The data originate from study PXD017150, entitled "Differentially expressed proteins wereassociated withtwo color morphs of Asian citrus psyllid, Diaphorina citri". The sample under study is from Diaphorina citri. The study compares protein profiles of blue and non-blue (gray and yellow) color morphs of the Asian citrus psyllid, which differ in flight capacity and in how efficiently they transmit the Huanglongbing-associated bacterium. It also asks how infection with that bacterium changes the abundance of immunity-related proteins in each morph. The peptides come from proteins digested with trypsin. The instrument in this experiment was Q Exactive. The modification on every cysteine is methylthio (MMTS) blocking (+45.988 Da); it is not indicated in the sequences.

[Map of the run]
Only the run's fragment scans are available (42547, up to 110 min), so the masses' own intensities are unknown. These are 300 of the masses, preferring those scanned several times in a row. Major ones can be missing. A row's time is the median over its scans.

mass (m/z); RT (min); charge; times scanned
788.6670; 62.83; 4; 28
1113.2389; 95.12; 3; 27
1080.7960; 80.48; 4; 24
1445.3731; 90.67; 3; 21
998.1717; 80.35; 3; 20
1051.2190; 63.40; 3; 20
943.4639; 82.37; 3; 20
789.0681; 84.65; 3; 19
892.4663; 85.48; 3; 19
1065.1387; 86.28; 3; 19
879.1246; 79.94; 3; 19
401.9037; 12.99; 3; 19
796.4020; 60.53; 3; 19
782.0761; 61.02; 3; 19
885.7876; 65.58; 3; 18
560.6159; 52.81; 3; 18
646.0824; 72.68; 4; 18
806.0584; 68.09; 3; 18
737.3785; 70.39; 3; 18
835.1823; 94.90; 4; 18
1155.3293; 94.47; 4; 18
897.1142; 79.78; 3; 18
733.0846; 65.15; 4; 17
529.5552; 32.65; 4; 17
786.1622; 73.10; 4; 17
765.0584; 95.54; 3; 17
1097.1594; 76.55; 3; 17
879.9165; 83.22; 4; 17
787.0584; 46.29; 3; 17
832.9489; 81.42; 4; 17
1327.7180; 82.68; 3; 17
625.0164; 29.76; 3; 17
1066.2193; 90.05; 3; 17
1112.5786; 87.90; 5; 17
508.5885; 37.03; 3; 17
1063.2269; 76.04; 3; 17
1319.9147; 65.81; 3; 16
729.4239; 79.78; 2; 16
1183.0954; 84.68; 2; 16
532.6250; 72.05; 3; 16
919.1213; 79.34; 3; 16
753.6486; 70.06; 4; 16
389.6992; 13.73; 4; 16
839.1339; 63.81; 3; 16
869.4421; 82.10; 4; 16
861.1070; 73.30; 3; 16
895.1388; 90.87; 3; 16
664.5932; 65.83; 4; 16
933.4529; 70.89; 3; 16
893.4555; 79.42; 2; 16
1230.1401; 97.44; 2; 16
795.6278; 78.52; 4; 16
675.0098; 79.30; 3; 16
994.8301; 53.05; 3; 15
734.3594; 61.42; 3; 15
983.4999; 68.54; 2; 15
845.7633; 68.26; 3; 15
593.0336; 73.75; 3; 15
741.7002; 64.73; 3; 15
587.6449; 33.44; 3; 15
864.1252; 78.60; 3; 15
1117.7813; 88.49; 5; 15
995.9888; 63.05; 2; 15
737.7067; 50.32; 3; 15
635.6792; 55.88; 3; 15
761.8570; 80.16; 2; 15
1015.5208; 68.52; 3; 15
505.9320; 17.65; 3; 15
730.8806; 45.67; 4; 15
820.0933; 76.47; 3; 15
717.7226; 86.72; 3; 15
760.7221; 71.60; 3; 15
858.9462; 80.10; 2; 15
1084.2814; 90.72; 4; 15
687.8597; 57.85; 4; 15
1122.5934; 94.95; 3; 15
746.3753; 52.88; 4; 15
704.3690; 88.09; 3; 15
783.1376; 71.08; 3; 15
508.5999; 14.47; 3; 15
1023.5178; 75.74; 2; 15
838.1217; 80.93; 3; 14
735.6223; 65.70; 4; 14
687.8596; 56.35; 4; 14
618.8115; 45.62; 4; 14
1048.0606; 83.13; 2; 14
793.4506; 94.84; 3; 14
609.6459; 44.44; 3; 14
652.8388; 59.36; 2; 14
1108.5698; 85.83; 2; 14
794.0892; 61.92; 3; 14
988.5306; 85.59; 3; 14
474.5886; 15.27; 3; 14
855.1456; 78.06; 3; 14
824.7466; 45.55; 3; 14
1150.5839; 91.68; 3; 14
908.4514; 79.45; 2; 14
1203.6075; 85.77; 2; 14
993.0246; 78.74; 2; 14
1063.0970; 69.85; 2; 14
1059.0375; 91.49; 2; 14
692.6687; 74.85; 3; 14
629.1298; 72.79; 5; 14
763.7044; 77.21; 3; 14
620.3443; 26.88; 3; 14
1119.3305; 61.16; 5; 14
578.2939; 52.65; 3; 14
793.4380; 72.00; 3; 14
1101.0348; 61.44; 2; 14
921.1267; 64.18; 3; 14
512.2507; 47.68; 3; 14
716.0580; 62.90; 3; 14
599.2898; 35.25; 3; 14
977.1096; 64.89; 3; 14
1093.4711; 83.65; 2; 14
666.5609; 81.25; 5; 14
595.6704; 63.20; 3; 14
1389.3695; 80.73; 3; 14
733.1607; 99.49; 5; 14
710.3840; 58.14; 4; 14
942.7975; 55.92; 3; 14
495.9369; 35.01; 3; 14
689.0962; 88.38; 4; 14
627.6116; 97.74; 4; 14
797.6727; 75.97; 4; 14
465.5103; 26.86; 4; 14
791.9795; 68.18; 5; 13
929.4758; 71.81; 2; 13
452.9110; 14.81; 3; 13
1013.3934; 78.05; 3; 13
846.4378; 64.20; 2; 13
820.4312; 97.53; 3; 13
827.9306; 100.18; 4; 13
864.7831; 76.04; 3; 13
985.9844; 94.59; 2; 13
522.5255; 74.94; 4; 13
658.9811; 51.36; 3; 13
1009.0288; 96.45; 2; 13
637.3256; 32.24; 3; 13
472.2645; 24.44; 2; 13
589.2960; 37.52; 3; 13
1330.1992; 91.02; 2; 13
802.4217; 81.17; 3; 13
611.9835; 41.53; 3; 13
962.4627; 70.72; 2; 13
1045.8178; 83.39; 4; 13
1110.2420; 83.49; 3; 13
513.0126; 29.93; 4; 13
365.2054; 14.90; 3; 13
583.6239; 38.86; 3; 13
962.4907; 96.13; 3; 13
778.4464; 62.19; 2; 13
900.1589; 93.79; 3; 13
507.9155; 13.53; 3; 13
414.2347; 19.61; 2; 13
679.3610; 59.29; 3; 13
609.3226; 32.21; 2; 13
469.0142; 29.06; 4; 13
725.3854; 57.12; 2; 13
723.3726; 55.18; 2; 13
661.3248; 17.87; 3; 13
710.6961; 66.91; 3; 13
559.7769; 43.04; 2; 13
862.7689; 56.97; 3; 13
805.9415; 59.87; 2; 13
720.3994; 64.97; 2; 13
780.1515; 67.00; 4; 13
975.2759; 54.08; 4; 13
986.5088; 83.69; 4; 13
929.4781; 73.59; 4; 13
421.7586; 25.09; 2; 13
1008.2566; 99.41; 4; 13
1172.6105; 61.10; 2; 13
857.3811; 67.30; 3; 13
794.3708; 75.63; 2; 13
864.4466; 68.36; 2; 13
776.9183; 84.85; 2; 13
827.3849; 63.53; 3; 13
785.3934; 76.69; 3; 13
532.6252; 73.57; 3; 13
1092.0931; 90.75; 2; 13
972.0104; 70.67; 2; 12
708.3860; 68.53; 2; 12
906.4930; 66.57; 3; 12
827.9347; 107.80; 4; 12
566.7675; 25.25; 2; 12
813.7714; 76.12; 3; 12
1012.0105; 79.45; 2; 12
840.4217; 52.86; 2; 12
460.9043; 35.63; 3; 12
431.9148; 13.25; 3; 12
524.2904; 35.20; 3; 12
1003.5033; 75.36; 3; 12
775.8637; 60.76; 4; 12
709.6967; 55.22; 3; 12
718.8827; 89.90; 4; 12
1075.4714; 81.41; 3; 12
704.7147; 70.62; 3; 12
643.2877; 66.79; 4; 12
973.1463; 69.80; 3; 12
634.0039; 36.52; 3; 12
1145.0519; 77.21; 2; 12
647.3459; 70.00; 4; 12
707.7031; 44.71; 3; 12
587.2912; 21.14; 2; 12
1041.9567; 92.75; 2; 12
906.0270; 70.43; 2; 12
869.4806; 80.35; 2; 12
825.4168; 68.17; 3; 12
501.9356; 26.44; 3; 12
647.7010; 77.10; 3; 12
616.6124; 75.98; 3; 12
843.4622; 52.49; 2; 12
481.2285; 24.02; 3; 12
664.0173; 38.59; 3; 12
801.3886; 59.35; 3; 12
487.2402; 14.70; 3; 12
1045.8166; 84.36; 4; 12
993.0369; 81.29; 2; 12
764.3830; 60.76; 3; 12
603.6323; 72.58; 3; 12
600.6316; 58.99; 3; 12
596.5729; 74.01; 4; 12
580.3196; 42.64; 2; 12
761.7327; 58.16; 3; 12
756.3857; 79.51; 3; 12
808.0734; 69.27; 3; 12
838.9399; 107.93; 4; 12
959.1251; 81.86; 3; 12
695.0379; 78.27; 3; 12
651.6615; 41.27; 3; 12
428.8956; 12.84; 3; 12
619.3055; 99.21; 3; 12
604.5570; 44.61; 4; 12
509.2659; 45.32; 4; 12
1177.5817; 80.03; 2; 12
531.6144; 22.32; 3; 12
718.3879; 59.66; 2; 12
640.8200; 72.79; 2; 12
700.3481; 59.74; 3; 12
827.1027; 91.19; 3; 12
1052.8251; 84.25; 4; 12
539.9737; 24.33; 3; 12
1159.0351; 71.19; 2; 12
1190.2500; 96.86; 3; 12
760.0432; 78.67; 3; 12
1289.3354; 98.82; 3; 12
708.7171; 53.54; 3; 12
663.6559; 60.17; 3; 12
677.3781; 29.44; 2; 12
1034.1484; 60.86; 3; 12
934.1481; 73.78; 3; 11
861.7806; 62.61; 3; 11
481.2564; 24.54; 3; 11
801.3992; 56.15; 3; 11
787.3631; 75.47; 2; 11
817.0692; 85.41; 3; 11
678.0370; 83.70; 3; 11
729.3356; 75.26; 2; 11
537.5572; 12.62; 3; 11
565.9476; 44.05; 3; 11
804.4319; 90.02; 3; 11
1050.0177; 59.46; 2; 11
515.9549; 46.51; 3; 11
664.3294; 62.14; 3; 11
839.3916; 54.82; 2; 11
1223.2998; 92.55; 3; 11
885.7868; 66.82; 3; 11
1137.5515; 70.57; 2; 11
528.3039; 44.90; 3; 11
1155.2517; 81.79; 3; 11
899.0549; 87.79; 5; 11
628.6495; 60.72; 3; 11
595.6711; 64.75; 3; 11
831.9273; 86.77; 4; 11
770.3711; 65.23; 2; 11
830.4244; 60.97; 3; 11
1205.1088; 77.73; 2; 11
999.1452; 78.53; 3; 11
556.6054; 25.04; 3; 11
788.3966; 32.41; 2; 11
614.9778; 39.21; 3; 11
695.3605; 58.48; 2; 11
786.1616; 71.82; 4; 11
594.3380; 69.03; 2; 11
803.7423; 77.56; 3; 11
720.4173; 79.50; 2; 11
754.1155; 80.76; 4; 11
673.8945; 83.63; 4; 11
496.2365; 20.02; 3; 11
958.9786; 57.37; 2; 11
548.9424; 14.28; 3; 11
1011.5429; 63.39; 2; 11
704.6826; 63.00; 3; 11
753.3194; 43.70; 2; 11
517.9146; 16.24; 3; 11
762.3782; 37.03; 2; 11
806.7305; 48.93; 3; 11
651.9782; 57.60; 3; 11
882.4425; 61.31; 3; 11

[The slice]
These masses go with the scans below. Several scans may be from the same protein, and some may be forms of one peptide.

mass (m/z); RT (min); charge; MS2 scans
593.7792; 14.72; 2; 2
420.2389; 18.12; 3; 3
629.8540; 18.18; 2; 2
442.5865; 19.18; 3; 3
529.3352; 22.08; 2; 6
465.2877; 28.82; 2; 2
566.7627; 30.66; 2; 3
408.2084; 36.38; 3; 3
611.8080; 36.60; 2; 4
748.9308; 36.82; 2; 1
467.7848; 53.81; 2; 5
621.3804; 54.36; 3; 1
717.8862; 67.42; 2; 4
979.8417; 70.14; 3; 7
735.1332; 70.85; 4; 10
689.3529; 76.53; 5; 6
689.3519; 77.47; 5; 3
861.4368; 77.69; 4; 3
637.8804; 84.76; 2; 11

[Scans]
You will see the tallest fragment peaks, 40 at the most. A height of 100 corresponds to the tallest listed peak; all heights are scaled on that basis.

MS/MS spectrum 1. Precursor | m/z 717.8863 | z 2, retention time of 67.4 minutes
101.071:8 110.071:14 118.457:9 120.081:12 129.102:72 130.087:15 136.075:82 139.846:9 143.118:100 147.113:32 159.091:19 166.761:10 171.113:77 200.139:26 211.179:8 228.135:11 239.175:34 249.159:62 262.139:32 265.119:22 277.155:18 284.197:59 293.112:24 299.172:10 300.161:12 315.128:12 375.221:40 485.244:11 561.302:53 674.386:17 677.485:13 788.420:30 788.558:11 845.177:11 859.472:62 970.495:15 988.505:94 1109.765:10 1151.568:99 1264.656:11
Peptide: GLLYEANLWLDK (prob. 0.99)
Matched peaks: 129.102 [y1-H2O], 130.087 [y1-NH3], 136.075 [imm. Y], 143.118 [a2], 147.113 [y1], 159.091 [imm. W], 171.113 [b2], 200.139 [int(NL-CO)], 228.135 [int(NL)], 249.159 [int(LY-CO)], 262.139 [y2], 265.119 [int(YE-CO)], 277.155 [int(LY)], 284.197 [b3], 293.112 [int(YE)], 299.172 [int(ANL)], 315.128 [int(EAN)], 375.221 [y3], 561.302 [y4], 674.386 [y5], 788.420 [y6], 859.472 [y7], 970.495 [y8-H2O], 988.505 [y8], 1151.568 [y9], 1264.656 [y10]

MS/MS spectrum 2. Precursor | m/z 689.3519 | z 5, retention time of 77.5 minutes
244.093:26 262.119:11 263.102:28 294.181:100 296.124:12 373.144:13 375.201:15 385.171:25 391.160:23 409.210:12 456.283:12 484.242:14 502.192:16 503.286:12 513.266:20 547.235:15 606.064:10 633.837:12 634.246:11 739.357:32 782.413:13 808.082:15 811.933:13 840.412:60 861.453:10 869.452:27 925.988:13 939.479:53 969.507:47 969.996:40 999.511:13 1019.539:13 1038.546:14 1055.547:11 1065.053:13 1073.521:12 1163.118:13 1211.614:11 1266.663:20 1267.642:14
Peptide: FDQENFLKPSEAVSLDDIKDLVVTSKDDFK (prob. 0.99)
Matched peaks: 244.093 [int(DQ)], 262.119 [int(NF)], 263.102 [b2], 294.181 [y2], 373.144 [b3-H2O], 375.201 [int(NFL)], 385.171 [int(PSEA)], 391.160 [b3], 409.210 [y3], 456.283 [int(KDLV)], 484.242 [int(PSEAV)], 502.192 [b4-H2O], 503.286 [y13(3+)], 633.837 [y11(2+)], 634.246 [b5], 739.357 [y6], 811.933 [y14(2+)], 840.412 [y7], 869.452 [y15(2+)], 925.988 [y16(2+)], 939.479 [y8], 969.507 [y17(2+)], 1038.546 [y9], 1266.663 [y11]

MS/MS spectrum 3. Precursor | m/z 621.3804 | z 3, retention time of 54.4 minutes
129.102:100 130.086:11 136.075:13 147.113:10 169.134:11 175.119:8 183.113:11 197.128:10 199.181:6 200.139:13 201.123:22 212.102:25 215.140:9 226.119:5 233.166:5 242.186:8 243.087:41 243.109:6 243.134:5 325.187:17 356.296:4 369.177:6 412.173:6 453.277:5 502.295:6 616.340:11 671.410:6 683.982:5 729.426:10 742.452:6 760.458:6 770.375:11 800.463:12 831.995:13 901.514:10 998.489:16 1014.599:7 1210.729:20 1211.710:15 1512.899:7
Peptide: AKPNLKPVLTAINNQLK (prob. 0.99)
Matched peaks: 129.102 [y1-H2O], 130.086 [y1-NH3], 147.113 [y1], 183.113 [b2-NH3], 200.139 [b2], 242.186 [y2-H2O], 325.187 [int(PNL)], 502.295 [y4], 616.340 [y5], 729.426 [y6], 800.463 [y7], 831.995 [y15(2+)], 901.514 [y8], 1014.599 [y9], 1210.729 [y11]

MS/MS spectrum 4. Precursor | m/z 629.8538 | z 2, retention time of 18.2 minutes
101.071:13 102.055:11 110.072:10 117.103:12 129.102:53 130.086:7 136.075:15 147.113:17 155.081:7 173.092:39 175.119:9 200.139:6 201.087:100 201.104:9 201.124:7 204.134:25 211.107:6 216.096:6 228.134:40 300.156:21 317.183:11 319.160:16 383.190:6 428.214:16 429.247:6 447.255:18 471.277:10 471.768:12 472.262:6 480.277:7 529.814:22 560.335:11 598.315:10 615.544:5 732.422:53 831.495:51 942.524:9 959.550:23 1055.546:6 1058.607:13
Peptide: AEVQVTALKDGK (prob. 0.99)
Matched peaks: 101.071 [imm. Q], 102.055 [imm. E], 129.102 [y1-H2O], 130.086 [y1-NH3], 147.113 [y1], 173.092 [a2], 200.139 [int(VQ-CO)], 201.087 [b2], 201.124 [int(VT)], 204.134 [y2], 228.134 [int(VQ)], 300.156 [b3], 319.160 [y3], 428.214 [b4], 429.247 [y4-H2O], 447.255 [y4], 471.277 [y9-H2O(2+)], 471.768 [y9-NH3(2+)], 480.277 [y9(2+)], 529.814 [y10(2+)], 560.335 [y5], 732.422 [y7], 831.495 [y8], 942.524 [y9-NH3], 959.550 [y9], 1058.607 [y10]

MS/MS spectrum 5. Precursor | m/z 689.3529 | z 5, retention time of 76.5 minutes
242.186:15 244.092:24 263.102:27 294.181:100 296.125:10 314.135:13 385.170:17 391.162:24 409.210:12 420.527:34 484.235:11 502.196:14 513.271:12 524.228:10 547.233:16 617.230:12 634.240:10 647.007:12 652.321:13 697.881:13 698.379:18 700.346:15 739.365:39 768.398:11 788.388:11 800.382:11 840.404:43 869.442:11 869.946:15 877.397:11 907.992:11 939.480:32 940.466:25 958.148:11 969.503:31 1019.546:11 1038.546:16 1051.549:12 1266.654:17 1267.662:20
The same precursor as scan 2. Recurring here: that scan's y3, y6, y7, y8, y9, y11, y15(2+) and y17(2+).
Peptide: FDQENFLKPSEAVSLDDIKDLVVTSKDDFK (prob. 0.99)
Matched peaks: 242.186 [int(LK)], 244.092 [int(DQ)], 263.102 [b2], 294.181 [y2], 296.125 [int(PSE-H2O)], 314.135 [int(PSE)], 385.170 [int(PSEA)], 391.162 [b3], 409.210 [y3], 502.196 [b4-H2O], 524.228 [y4], 617.230 [b5-NH3], 634.240 [b5], 652.321 [y5], 697.881 [y12(2+)], 698.379 [y12(2+)+i], 739.365 [y6], 840.404 [y7], 869.442 [y15(2+)], 869.946 [y15(2+)+i], 939.480 [y8], 969.503 [y17(2+)], 1038.546 [y9], 1266.654 [y11], 1267.662 [y11+i]

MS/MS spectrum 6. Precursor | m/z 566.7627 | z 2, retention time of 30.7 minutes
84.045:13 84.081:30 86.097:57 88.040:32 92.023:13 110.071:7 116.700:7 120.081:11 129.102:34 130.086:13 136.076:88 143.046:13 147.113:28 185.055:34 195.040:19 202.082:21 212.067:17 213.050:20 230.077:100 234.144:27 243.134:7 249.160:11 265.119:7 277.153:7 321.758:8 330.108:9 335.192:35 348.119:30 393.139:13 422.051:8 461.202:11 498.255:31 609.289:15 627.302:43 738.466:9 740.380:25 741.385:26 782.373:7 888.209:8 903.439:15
Peptide: DNYLEYTSK (prob. 0.99)
Matched peaks: 84.045 [imm. E-H2O], 84.081 [imm. K-NH3], 86.097 [imm. L/I], 88.040 [a1], 129.102 [y1-H2O], 130.086 [y1-NH3], 136.076 [imm. Y], 147.113 [y1], 202.082 [a2], 212.067 [b2-H2O], 213.050 [b2-NH3], 230.077 [b2], 234.144 [y2], 243.134 [int(LE)], 249.160 [int(YL-CO)], 265.119 [int(YT)], 277.153 [int(YL)], 335.192 [y3], 393.139 [b3], 498.255 [y4], 609.289 [y5-H2O], 627.302 [y5], 740.380 [y6], 903.439 [y7]

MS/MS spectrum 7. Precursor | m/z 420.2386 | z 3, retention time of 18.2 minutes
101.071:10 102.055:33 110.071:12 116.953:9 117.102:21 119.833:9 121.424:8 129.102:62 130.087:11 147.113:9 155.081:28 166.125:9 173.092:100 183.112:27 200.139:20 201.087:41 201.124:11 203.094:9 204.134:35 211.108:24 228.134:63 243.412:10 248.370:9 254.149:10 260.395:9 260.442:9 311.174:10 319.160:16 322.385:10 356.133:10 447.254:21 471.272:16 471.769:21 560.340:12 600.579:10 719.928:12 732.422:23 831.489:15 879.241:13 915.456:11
The same neutral mass as scan 4, at another charge and at about the same time. Shared peaks include scan 4's b2, y1, y2, y3, y4, y5, y7 and y8.
Peptide: AEVQVTALKDGK (prob. 0.99)
Matched peaks: 101.071 [imm. Q], 102.055 [imm. E], 129.102 [y1-H2O], 130.087 [y1-NH3], 147.113 [y1], 173.092 [a2], 183.112 [int(VT-H2O)], 200.139 [int(VQ-CO)], 201.087 [b2], 201.124 [int(VT)], 204.134 [y2], 228.134 [int(VQ)], 319.160 [y3], 447.254 [y4], 471.272 [y9-H2O(2+)], 471.769 [y9-NH3(2+)], 560.340 [y5], 732.422 [y7], 831.489 [y8]

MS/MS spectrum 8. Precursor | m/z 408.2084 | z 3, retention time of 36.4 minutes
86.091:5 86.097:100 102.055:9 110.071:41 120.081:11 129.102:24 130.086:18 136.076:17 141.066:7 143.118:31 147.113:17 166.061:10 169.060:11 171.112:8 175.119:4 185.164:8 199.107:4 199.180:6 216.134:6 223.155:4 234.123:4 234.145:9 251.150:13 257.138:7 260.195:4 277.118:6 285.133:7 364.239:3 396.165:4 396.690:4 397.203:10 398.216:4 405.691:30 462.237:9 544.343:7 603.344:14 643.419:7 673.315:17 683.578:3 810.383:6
Peptide: EGLIHFEYSK (prob. 0.99)
Matched peaks: 86.097 [imm. L/I], 102.055 [a1], 110.071 [imm. H], 120.081 [imm. F], 129.102 [y1-H2O], 130.086 [y1-NH3], 136.076 [imm. Y], 143.118 [int(GL-CO)], 147.113 [y1], 169.060 [b2-H2O], 171.112 [int(GL)], 199.107 [y3(2+)], 216.134 [y2-H2O], 223.155 [int(IH-CO)], 234.145 [y2], 251.150 [int(IH)], 257.138 [int(HF-CO)], 277.118 [int(FE)], 285.133 [int(HF)], 396.690 [y6-H2O(2+)], 397.203 [y3], 398.216 [int(IHF)], 405.691 [y6(2+)], 462.237 [y7(2+)], 673.315 [y5], 810.383 [y6]

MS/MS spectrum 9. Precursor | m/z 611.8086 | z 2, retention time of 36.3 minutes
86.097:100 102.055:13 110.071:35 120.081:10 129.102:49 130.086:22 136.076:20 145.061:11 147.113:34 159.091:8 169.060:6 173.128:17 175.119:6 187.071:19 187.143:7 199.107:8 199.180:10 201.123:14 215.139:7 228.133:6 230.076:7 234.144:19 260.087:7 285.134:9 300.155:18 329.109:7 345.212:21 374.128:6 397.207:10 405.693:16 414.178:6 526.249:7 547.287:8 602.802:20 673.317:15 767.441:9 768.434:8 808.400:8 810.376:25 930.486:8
Same neutral mass as scan 8, in a different charge state and at about the same time. Recurring here: that scan's y1, y2, y3, y5, y6 and y6(2+).
Peptide: EGLIHFEYSK (prob. 0.99)
Matched peaks: 86.097 [imm. L/I], 102.055 [a1], 110.071 [imm. H], 120.081 [imm. F], 129.102 [y1-H2O], 130.086 [y1-NH3], 136.076 [imm. Y], 147.113 [y1], 169.060 [b2-H2O], 187.071 [b2], 234.144 [y2], 285.134 [int(HF)], 300.155 [b3], 397.207 [y3], 405.693 [y6(2+)], 414.178 [int(HFE)], 526.249 [y4], 547.287 [y9(2+)], 602.802 [p-H2O(2+)], 673.317 [y5], 808.400 [b7-H2O], 810.376 [y6]
Another precursor seems to contribute: SGDNITVTIENVKDPTK (3+), giving 145.061 [b2], 260.087 [b3], 345.212 [y3], 374.128 [b4], 930.486 [y8]

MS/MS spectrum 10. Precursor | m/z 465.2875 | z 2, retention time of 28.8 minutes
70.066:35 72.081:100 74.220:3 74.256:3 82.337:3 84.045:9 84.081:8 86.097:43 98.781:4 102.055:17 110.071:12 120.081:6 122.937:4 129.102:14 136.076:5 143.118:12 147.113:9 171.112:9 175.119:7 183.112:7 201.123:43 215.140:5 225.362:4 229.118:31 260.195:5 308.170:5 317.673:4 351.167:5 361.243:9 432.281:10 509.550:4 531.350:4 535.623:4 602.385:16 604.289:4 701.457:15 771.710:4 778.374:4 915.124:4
Peptide: VEVAVATLK (prob. 0.99)
Matched peaks: 72.081 [imm. V], 84.045 [imm. E-H2O], 84.081 [imm. K-NH3], 86.097 [imm. L/I], 102.055 [imm. E], 129.102 [y1-H2O], 143.118 [int(VA-CO)], 147.113 [y1], 171.112 [int(VA)], 201.123 [a2], 215.140 [int(TL)], 229.118 [b2], 260.195 [y2], 361.243 [y3], 432.281 [y4], 531.350 [y5], 602.385 [y6], 701.457 [y7]

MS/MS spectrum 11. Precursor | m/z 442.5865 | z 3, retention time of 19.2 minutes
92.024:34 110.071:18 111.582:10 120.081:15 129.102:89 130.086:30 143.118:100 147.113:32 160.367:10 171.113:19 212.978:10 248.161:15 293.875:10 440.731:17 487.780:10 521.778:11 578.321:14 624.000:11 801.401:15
Peptide: GILKDHTDVVTK (prob. 0.90)
Matched peaks: 110.071 [imm. H], 129.102 [y1-H2O], 130.086 [y1-NH3], 143.118 [a2], 147.113 [y1], 171.113 [b2], 248.161 [y2], 440.731 [b8(2+)], 521.778 [y9(2+)], 578.321 [y10(2+)]

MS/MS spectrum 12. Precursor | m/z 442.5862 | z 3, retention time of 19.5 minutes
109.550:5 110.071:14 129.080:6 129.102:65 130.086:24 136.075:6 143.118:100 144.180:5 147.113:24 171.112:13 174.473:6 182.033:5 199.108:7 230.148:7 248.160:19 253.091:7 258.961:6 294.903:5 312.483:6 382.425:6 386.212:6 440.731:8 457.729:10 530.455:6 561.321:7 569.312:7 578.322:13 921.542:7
The same precursor as scan 11 and at about the same time. Recurring here: scan 11's b2, b8(2+), y1, y2 and y10(2+).
Peptide: GILKDHTDVVTK (prob. 0.99)
Matched peaks: 110.071 [imm. H], 129.102 [y1-H2O], 130.086 [y1-NH3], 143.118 [a2], 147.113 [y1], 171.112 [b2], 230.148 [y2-H2O], 248.160 [y2], 253.091 [int(DH)], 440.731 [b8(2+)], 457.729 [y8(2+)], 561.321 [y5], 569.312 [y10-H2O(2+)], 578.322 [y10(2+)]

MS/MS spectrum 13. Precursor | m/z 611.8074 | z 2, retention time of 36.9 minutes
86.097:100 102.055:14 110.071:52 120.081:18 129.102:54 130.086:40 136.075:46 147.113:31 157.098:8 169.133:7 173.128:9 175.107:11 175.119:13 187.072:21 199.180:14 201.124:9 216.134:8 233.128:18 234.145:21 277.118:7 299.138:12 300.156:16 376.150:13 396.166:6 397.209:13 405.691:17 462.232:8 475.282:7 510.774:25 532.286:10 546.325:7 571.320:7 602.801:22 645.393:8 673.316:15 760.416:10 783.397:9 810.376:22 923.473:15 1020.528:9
Same precursor as scan 9. Shared peaks include that scan's b2, b3, y1, y2, y3, y5, y6 and y6(2+).
Peptide: EGLIHFEYSK (prob. 0.99)
Matched peaks: 86.097 [imm. L/I], 102.055 [a1], 110.071 [imm. H], 120.081 [imm. F], 129.102 [y1-H2O], 130.086 [y1-NH3], 136.075 [imm. Y], 147.113 [y1], 187.072 [b2], 216.134 [y2-H2O], 234.145 [y2], 277.118 [int(FE)], 300.156 [b3], 397.209 [y3], 405.691 [y6(2+)], 462.232 [y7(2+)], 532.286 [b5-H2O], 602.801 [p-H2O(2+)], 673.316 [y5], 810.376 [y6], 923.473 [y7]

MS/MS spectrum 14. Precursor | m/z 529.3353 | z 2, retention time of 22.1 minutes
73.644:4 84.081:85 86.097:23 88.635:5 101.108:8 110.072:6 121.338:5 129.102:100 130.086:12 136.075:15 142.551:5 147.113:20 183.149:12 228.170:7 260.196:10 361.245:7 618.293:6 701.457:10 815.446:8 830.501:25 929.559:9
Compared with scan 10, this peptide measures about 128.10 Da heavier. Shared peaks include that scan's y1, y2, y3 and y7.
Peptide: KVEVAVATLK (prob. 0.99)
Matched peaks: 84.081 [imm. K-NH3], 86.097 [imm. L/I], 101.108 [a1], 129.102 [y1-H2O], 130.086 [y1-NH3], 147.113 [y1], 228.170 [b2], 260.196 [y2], 361.245 [y3], 701.457 [y7], 830.501 [y8], 929.559 [y9]

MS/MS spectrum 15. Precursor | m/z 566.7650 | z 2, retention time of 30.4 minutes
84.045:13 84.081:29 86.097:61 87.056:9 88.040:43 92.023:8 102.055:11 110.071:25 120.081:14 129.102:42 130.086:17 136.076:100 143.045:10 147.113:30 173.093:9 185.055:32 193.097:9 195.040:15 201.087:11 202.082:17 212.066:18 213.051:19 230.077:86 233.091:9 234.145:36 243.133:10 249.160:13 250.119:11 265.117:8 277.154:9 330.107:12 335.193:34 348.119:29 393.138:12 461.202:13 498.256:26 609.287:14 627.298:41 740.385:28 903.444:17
Same precursor as scan 6 and at about the same time. Shared peaks include that scan's b3, y1, y2, y3, y4, y5, y6 and y7.
Peptide: DNYLEYTSK (prob. 0.90)
Matched peaks: 84.045 [imm. E-H2O], 84.081 [imm. K-NH3], 86.097 [imm. L/I], 87.056 [imm. N], 88.040 [a1], 102.055 [imm. E], 129.102 [y1-H2O], 130.086 [y1-NH3], 136.076 [imm. Y], 147.113 [y1], 202.082 [a2], 212.066 [b2-H2O], 213.051 [b2-NH3], 230.077 [b2], 234.145 [y2], 243.133 [int(LE)], 249.160 [int(YL-CO)], 265.117 [int(YT)], 277.154 [int(YL)], 335.193 [y3], 393.138 [b3], 498.256 [y4], 609.287 [y5-H2O], 627.298 [y5], 740.385 [y6], 903.444 [y7]

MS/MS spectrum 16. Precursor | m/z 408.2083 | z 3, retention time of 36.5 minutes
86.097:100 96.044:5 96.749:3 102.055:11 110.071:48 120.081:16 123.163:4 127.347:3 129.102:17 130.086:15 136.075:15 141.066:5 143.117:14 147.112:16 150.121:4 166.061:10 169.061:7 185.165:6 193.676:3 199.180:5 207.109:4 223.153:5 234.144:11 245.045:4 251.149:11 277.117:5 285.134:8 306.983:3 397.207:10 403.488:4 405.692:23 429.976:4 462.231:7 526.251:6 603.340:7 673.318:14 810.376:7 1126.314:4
The same precursor as scan 8 and at about the same time. Shared peaks include scan 8's y1, y2, y3, y5, y6, y6(2+) and y7(2+).
Peptide: EGLIHFEYSK (prob. 0.99)
Matched peaks: 86.097 [imm. L/I], 102.055 [a1], 110.071 [imm. H], 120.081 [imm. F], 129.102 [y1-H2O], 130.086 [y1-NH3], 136.075 [imm. Y], 147.112 [y1], 169.061 [b2-H2O], 223.153 [int(IH-CO)], 234.144 [y2], 251.149 [int(IH)], 277.117 [int(FE)], 285.134 [int(HF)], 397.207 [y3], 405.692 [y6(2+)], 462.231 [y7(2+)], 526.251 [y4], 673.318 [y5], 810.376 [y6]

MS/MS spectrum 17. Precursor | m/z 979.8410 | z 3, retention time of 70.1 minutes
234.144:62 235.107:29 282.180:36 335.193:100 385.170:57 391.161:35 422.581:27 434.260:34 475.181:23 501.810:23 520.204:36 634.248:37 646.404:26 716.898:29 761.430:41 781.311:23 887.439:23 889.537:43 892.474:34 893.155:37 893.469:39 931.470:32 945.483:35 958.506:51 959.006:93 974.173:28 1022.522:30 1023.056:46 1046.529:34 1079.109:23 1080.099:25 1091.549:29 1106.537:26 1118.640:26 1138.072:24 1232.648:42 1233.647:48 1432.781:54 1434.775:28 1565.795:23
Compared with scan 2, the neutral mass is about 505.22 Da lighter. Shared peaks include that scan's b3 and b5. Shifted by that mass, divided by the ion's charge: scan 2's y7 to 335.193 (y3 here), y8 to 434.260 (y4 here), y11 to 761.430 (y7 here), y17(2+) to 716.898 (y13(2+) here).
Peptide: FDQENFLKPSEAVSLDDIKDLVVTSK (prob. 0.99)
Matched peaks: 234.144 [y2], 235.107 [a2], 335.193 [y3], 385.170 [int(PSEA)], 391.161 [b3], 434.260 [y4], 501.810 [y9(2+)], 520.204 [b4], 634.248 [b5], 646.404 [y6], 716.898 [y13(2+)], 761.430 [y7], 781.311 [b6], 889.537 [y8], 892.474 [y24(3+)], 958.506 [y18(2+)], 959.006 [y18(2+)+i], 974.173 [p-NH3(3+)], 1079.109 [y20(2+)], 1432.781 [y13]

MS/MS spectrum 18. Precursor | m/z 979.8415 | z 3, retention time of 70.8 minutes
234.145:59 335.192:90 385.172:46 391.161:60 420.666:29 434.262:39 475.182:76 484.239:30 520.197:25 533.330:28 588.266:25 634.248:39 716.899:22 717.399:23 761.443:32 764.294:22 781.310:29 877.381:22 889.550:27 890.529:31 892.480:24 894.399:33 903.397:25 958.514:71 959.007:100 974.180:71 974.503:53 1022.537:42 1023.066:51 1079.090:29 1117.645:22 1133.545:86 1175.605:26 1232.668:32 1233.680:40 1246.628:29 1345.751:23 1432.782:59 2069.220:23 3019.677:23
The same precursor as scan 17. Shared peaks include scan 17's y4, y7, y8, y13, y13(2+), y18(2+), y20(2+) and y24(3+).
Peptide: FDQENFLKPSEAVSLDDIKDLVVTSK (prob. 0.99)
Matched peaks: 234.145 [y2], 335.192 [y3], 385.172 [int(PSEA)], 391.161 [b3], 434.262 [y4], 484.239 [int(PSEAV)], 520.197 [b4], 533.330 [y5], 634.248 [b5], 716.899 [y13(2+)], 717.399 [y13(2+)+i], 761.443 [y7], 764.294 [b6-NH3], 781.310 [b6], 877.381 [b7-NH3], 889.550 [y8], 892.480 [y24(3+)], 894.399 [b7], 958.514 [y18(2+)], 959.007 [y18(2+)+i], 974.180 [p-NH3(3+)], 1079.090 [y20(2+)], 1117.645 [y10], 1232.668 [y11], 1233.680 [y11+i], 1345.751 [y12], 1432.782 [y13]

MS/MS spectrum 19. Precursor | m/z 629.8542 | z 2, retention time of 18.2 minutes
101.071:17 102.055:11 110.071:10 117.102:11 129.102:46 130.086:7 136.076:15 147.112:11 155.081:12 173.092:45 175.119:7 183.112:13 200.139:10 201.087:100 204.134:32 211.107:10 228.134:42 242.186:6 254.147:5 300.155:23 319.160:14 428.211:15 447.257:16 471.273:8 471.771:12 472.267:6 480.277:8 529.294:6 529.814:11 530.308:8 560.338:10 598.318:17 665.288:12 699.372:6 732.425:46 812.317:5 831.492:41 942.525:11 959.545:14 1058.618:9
The same neutral mass as scan 7, in a different charge state and at about the same time. Shared peaks include that scan's b2, y1, y2, y3, y4, y5, y7 and y8.
Peptide: AEVQVTALKDGK (prob. 0.99)
Matched peaks: 101.071 [imm. Q], 102.055 [imm. E], 129.102 [y1-H2O], 130.086 [y1-NH3], 147.112 [y1], 173.092 [a2], 200.139 [int(VQ-CO)], 201.087 [b2], 204.134 [y2], 228.134 [int(VQ)], 242.186 [int(LK)], 300.155 [b3], 319.160 [y3], 428.211 [b4], 447.257 [y4], 471.273 [y9-H2O(2+)], 480.277 [y9(2+)], 529.814 [y10(2+)], 560.338 [y5], 699.372 [b7], 732.425 [y7], 831.492 [y8], 942.525 [y9-NH3], 959.545 [y9], 1058.618 [y10]

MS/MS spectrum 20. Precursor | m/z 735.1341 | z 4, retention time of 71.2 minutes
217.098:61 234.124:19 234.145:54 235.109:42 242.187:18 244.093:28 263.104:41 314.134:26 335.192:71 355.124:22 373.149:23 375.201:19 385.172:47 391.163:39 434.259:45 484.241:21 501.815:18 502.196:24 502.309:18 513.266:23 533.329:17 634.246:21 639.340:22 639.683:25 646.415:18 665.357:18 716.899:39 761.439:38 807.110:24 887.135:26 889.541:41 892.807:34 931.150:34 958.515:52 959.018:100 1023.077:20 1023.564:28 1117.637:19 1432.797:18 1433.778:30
Same neutral mass as scan 18, in a different charge state and at about the same time. Recurring here: that scan's y4, y5, y7, y8, y10, y13, y13(2+) and y18(2+).
Peptide: FDQENFLKPSEAVSLDDIKDLVVTSK (prob. 0.99)
Matched peaks: 234.145 [y2], 235.109 [a2], 242.187 [int(LK)], 244.093 [int(DQ)], 263.104 [b2], 314.134 [int(PSE)], 335.192 [y3], 373.149 [b3-H2O], 375.201 [int(NFL)], 385.172 [int(PSEA)], 391.163 [b3], 434.259 [y4], 484.241 [int(PSEAV)], 501.815 [y9(2+)], 502.196 [b4-H2O], 533.329 [y5], 634.246 [b5], 639.340 [y18(3+)], 646.415 [y6], 716.899 [y13(2+)], 761.439 [y7], 889.541 [y8], 931.150 [b25(3+)], 958.515 [y18(2+)], 959.018 [y18(2+)+i], 1117.637 [y10], 1432.797 [y13]

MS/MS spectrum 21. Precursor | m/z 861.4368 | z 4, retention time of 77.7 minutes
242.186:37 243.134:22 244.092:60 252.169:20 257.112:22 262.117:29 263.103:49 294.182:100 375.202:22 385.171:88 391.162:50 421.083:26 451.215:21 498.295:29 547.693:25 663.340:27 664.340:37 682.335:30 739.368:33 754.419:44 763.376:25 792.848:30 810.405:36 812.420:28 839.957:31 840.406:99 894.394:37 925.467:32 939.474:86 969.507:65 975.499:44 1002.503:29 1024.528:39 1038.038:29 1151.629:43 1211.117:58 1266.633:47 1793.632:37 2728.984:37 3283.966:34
Same neutral mass as scan 2, at another charge and at about the same time. Shared peaks include that scan's b2, b3, y2, y6, y7, y8 and y17(2+).
Peptide: FDQENFLKPSEAVSLDDIKDLVVTSKDDFK (prob. 0.90)
Matched peaks: 242.186 [int(LK)], 244.092 [int(DQ)], 262.117 [int(NF)], 263.103 [b2], 294.182 [y2], 375.202 [int(NFL)], 385.171 [int(PSEA)], 391.162 [b3], 739.368 [y6], 754.419 [y13(2+)], 840.406 [y7], 894.394 [b7], 939.474 [y8], 969.507 [y17(2+)], 1151.629 [y10], 1211.117 [y22(2+)], 1266.633 [y11]

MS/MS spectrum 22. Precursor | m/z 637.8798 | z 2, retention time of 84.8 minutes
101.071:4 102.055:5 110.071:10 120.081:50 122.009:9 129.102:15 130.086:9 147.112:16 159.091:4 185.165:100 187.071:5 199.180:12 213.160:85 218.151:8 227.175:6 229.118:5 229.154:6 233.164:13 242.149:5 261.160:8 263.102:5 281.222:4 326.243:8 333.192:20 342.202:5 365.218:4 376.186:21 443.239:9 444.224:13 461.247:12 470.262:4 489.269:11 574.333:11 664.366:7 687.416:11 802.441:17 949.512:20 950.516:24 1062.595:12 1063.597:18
Peptide: VLLFDLIQWK (prob. 0.99)
Matched peaks: 101.071 [imm. Q], 120.081 [imm. F], 129.102 [y1-H2O], 130.086 [y1-NH3], 147.112 [y1], 159.091 [imm. W], 185.165 [a2], 199.180 [int(LL-CO)], 213.160 [b2], 227.175 [int(LL)], 229.118 [int(DL)], 233.164 [int(LF-CO)], 242.149 [int(IQ)], 261.160 [int(LF)], 263.102 [int(FD)], 326.243 [b3], 333.192 [y2], 342.202 [int(DLI)], 376.186 [int(LFD)], 443.239 [y3-H2O], 444.224 [y3-NH3], 461.247 [y3], 470.262 [int(DLIQ)], 489.269 [int(LLFD)], 574.333 [y4], 687.416 [y5], 802.441 [y6], 949.512 [y7], 1062.595 [y8]

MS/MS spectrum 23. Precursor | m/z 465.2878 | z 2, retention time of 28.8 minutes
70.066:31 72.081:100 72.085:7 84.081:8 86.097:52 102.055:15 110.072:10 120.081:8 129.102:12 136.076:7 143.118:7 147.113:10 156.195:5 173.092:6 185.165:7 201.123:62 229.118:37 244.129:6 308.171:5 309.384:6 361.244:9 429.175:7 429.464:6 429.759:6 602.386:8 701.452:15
Same precursor as scan 10 and at about the same time. Recurring here: that scan's b2, y1, y3, y6 and y7.
Peptide: VEVAVATLK (prob. 0.95)
Matched peaks: 72.081 [imm. V], 84.081 [imm. K-NH3], 86.097 [imm. L/I], 102.055 [imm. E], 129.102 [y1-H2O], 147.113 [y1], 173.092 [int(AT)], 201.123 [a2], 229.118 [b2], 361.244 [y3], 602.386 [y6], 701.452 [y7]

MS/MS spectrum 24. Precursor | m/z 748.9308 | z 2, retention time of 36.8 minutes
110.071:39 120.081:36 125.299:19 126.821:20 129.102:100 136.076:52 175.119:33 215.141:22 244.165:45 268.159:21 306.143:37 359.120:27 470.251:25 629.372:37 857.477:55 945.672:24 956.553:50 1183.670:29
Peptide: KGQNIVIDLQVNR (prob. 0.90)
Matched peaks: 175.119 [y1], 629.372 [y5], 857.477 [y7], 956.553 [y8], 1183.670 [y10]

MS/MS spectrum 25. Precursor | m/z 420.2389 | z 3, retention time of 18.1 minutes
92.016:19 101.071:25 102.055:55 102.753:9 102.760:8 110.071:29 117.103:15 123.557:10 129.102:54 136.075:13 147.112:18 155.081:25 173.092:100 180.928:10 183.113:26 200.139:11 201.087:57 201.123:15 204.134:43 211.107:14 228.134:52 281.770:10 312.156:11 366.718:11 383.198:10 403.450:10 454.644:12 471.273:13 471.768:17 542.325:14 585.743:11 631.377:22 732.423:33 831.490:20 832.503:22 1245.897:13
Same precursor as scan 7 and at about the same time. The peaks in common include scan 7's b2, y1, y2, y7 and y8.
Peptide: AEVQVTALKDGK (prob. 0.99)
Matched peaks: 101.071 [imm. Q], 102.055 [imm. E], 129.102 [y1-H2O], 147.112 [y1], 173.092 [a2], 183.113 [int(VT-H2O)], 200.139 [int(VQ-CO)], 201.087 [b2], 201.123 [int(VT)], 204.134 [y2], 228.134 [int(VQ)], 366.718 [y7(2+)], 471.273 [y9-H2O(2+)], 471.768 [y9-NH3(2+)], 542.325 [y5-H2O], 631.377 [y6], 732.423 [y7], 831.490 [y8]

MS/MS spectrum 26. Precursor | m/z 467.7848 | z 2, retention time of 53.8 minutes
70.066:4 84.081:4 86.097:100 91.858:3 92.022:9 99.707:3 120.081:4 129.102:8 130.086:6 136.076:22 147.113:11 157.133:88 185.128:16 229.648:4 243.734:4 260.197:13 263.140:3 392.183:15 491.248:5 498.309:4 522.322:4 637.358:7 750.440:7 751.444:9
Peptide: AILDYVLK (prob. 0.99)
Matched peaks: 84.081 [imm. K-NH3], 86.097 [imm. L/I], 129.102 [y1-H2O], 130.086 [y1-NH3], 136.076 [imm. Y], 147.113 [y1], 157.133 [a2], 185.128 [b2], 260.197 [y2], 263.140 [int(YV)], 392.183 [int(LDY)], 491.248 [int(LDYV)], 637.358 [y5], 750.440 [y6]

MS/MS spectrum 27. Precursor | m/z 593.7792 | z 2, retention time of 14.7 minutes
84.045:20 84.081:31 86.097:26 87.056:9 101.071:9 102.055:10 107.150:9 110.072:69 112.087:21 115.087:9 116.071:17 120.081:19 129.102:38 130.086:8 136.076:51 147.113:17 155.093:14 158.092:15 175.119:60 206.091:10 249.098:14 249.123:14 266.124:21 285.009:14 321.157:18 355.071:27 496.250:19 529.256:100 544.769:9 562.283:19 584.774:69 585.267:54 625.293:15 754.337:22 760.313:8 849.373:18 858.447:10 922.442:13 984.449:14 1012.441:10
Peptide: EFREESAYR (prob. 0.95)
Matched peaks: 84.045 [imm. E-H2O], 102.055 [a1], 112.087 [imm. R-NH3], 120.081 [imm. F], 136.076 [imm. Y], 158.092 [y1-NH3], 175.119 [y1], 249.123 [a2], 321.157 [y2-NH3], 496.250 [y4], 529.256 [y8(2+)], 584.774 [p-H2O(2+)], 585.267 [p-NH3(2+)], 625.293 [y5], 754.337 [y6], 849.373 [b7], 1012.441 [b8]

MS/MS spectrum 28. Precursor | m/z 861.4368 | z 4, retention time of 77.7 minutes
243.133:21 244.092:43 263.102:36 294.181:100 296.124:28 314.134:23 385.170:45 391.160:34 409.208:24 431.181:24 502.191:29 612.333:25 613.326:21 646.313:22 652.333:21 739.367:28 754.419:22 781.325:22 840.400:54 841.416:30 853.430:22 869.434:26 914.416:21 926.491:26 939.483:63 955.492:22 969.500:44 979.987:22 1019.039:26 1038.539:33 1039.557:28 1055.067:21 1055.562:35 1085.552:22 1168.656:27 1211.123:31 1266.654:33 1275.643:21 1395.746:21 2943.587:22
The same precursor as scan 21 and at about the same time. Shared peaks include scan 21's y2, y6, y7, y8, y11, y13(2+), y17(2+) and y22(2+).
Peptide: FDQENFLKPSEAVSLDDIKDLVVTSKDDFK (prob. 0.99)
Matched peaks: 244.092 [int(DQ)], 263.102 [b2], 294.181 [y2], 296.124 [int(PSE-H2O)], 314.134 [int(PSE)], 385.170 [int(PSEA)], 391.160 [b3], 409.208 [y3], 502.191 [b4-H2O], 652.333 [y5], 739.367 [y6], 754.419 [y13(2+)], 781.325 [b6], 840.400 [y7], 853.430 [b15(2+)], 869.434 [y15(2+)], 939.483 [y8], 969.500 [y17(2+)], 1019.039 [y18(2+)], 1038.539 [y9], 1211.123 [y22(2+)], 1266.654 [y11]

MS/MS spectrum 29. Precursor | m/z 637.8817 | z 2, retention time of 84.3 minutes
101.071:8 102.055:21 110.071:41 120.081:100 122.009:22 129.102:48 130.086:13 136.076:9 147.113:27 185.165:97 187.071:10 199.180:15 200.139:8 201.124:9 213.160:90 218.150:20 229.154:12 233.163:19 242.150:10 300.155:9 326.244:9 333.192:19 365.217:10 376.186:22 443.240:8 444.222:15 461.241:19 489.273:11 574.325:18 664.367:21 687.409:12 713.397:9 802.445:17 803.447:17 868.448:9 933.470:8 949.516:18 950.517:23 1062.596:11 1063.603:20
Same precursor as scan 22. Recurring here: that scan's b2, b3, y1, y2, y6, y7 and y8.
Peptide: VLLFDLIQWK (prob. 0.99)
Matched peaks: 101.071 [imm. Q], 120.081 [imm. F], 129.102 [y1-H2O], 130.086 [y1-NH3], 147.113 [y1], 185.165 [a2], 213.160 [b2], 242.150 [int(IQ)], 326.244 [b3], 333.192 [y2], 376.186 [int(LFD)], 443.240 [y3-H2O], 444.222 [y3-NH3], 489.273 [int(LLFD)], 802.445 [y6], 803.447 [y6+i], 949.516 [y7], 1062.596 [y8]

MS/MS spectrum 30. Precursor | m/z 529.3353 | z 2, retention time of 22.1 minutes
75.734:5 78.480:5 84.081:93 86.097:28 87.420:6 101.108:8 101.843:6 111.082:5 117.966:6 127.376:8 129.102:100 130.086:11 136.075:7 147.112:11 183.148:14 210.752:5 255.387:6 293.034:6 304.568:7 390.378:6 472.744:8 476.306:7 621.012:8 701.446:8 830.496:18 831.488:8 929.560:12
The same precursor as scan 14 and at about the same time. Shared peaks include that scan's y1, y7, y8 and y9.
Peptide: KVEVAVATLK (prob. 0.90)
Matched peaks: 84.081 [imm. K-NH3], 86.097 [imm. L/I], 101.108 [a1], 129.102 [y1-H2O], 130.086 [y1-NH3], 147.112 [y1], 701.446 [y7], 830.496 [y8], 929.560 [y9]

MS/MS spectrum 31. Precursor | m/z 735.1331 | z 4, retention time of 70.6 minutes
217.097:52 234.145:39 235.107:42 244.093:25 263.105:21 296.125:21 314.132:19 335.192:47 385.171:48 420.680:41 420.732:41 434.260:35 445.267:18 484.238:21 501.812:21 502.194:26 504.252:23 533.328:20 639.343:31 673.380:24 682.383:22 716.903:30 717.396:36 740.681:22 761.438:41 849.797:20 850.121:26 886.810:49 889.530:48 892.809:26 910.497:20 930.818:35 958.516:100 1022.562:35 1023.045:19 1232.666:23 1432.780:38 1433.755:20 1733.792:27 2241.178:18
The same neutral mass as scan 18, at another charge and at about the same time. The peaks in common include scan 18's y4, y5, y7, y8, y11, y13, y13(2+) and y18(2+).
Peptide: FDQENFLKPSEAVSLDDIKDLVVTSK (prob. 0.99)
Matched peaks: 234.145 [y2], 235.107 [a2], 244.093 [int(DQ)], 263.105 [b2], 296.125 [int(PSE-H2O)], 314.132 [int(PSE)], 335.192 [y3], 385.171 [int(PSEA)], 434.260 [y4], 445.267 [y8(2+)], 484.238 [int(PSEAV)], 501.812 [y9(2+)], 502.194 [b4-H2O], 533.328 [y5], 639.343 [y18(3+)], 673.380 [y12(2+)], 716.903 [y13(2+)], 761.438 [y7], 849.797 [y23(3+)], 889.530 [y8], 930.818 [y25(3+)], 958.516 [y18(2+)], 1022.562 [y19(2+)], 1232.666 [y11], 1432.780 [y13]

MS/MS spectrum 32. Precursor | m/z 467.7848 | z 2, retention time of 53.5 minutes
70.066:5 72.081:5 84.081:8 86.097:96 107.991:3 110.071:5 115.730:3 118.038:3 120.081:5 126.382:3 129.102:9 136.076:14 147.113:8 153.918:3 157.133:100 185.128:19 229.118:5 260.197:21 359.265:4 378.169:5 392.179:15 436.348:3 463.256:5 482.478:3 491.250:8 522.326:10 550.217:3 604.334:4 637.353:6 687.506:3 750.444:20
Same precursor as scan 26 and at about the same time. The peaks in common include scan 26's b2, y1, y2, y5 and y6.
Peptide: AILDYVLK (prob. 0.99)
Matched peaks: 72.081 [imm. V], 84.081 [imm. K-NH3], 86.097 [imm. L/I], 129.102 [y1-H2O], 136.076 [imm. Y], 147.113 [y1], 157.133 [a2], 185.128 [b2], 229.118 [int(LD)], 260.197 [y2], 359.265 [y3], 392.179 [int(LDY)], 491.250 [int(LDYV)], 522.326 [y4], 637.353 [y5], 750.444 [y6]

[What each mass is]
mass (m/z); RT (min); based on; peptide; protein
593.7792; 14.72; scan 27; EFREESAYR; LOW QUALITY PROTEIN: apolipophorins-like (A0A3Q0IJI9)
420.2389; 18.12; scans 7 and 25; AEVQVTALKDGK; LOW QUALITY PROTEIN: apolipophorins-like (A0A3Q0IJI9)
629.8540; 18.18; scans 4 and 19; AEVQVTALKDGK; LOW QUALITY PROTEIN: apolipophorins-like (A0A3Q0IJI9)
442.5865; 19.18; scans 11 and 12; GILKDHTDVVTK; LOW QUALITY PROTEIN: apolipophorins-like (A0A3Q0IJI9)
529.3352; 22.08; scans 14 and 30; KVEVAVATLK; LOW QUALITY PROTEIN: apolipophorins-like (A0A3Q0IJI9)
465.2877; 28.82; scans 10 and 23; VEVAVATLK; LOW QUALITY PROTEIN: apolipophorins-like (A0A3Q0IJI9)
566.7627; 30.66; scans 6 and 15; DNYLEYTSK; LOW QUALITY PROTEIN: apolipophorins-like (A0A3Q0IJI9)
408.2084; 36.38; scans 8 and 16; EGLIHFEYSK; LOW QUALITY PROTEIN: apolipophorins-like (A0A3Q0IJI9)
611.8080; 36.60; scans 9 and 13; EGLIHFEYSK; LOW QUALITY PROTEIN: apolipophorins-like (A0A3Q0IJI9)
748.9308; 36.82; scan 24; KGQNIVIDLQVNR; LOW QUALITY PROTEIN: apolipophorins-like (A0A3Q0IJI9)
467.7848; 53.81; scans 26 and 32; AILDYVLK; LOW QUALITY PROTEIN: apolipophorins-like (A0A3Q0IJI9)
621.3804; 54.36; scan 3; AKPNLKPVLTAINNQLK; LOW QUALITY PROTEIN: apolipophorins-like (A0A3Q0IJI9)
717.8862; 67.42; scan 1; GLLYEANLWLDK; LOW QUALITY PROTEIN: apolipophorins-like (A0A3Q0IJI9)
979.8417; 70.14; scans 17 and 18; FDQENFLKPSEAVSLDDIKDLVVTSK; LOW QUALITY PROTEIN: apolipophorins-like (A0A3Q0IJI9)
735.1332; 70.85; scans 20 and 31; FDQENFLKPSEAVSLDDIKDLVVTSK; LOW QUALITY PROTEIN: apolipophorins-like (A0A3Q0IJI9)
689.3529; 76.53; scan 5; FDQENFLKPSEAVSLDDIKDLVVTSKDDFK; LOW QUALITY PROTEIN: apolipophorins-like (A0A3Q0IJI9)
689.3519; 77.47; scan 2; FDQENFLKPSEAVSLDDIKDLVVTSKDDFK; LOW QUALITY PROTEIN: apolipophorins-like (A0A3Q0IJI9)
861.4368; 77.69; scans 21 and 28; FDQENFLKPSEAVSLDDIKDLVVTSKDDFK; LOW QUALITY PROTEIN: apolipophorins-like (A0A3Q0IJI9)
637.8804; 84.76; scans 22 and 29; VLLFDLIQWK; LOW QUALITY PROTEIN: apolipophorins-like (A0A3Q0IJI9)

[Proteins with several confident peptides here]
- Scans 1, 2, 3, 4, 5, 6, 7, 8, 9, 10, 11, 12, 13, 14, 15, 16, 17, 18, 19, 20, 21, 22, 23, 24, 25, 26, 27, 28, 29, 30, 31 and 32: 14 peptides of LOW QUALITY PROTEIN: apolipophorins-like (LOC103505251, A0A3Q0IJI9). These scans cover residues 1907-1918, 1988-2000, 2054-2063, 2070-2079, 2090-2098, 2116-2123, 2146-2209, 2213-2221 and 2228-2244 of its 3116 residues.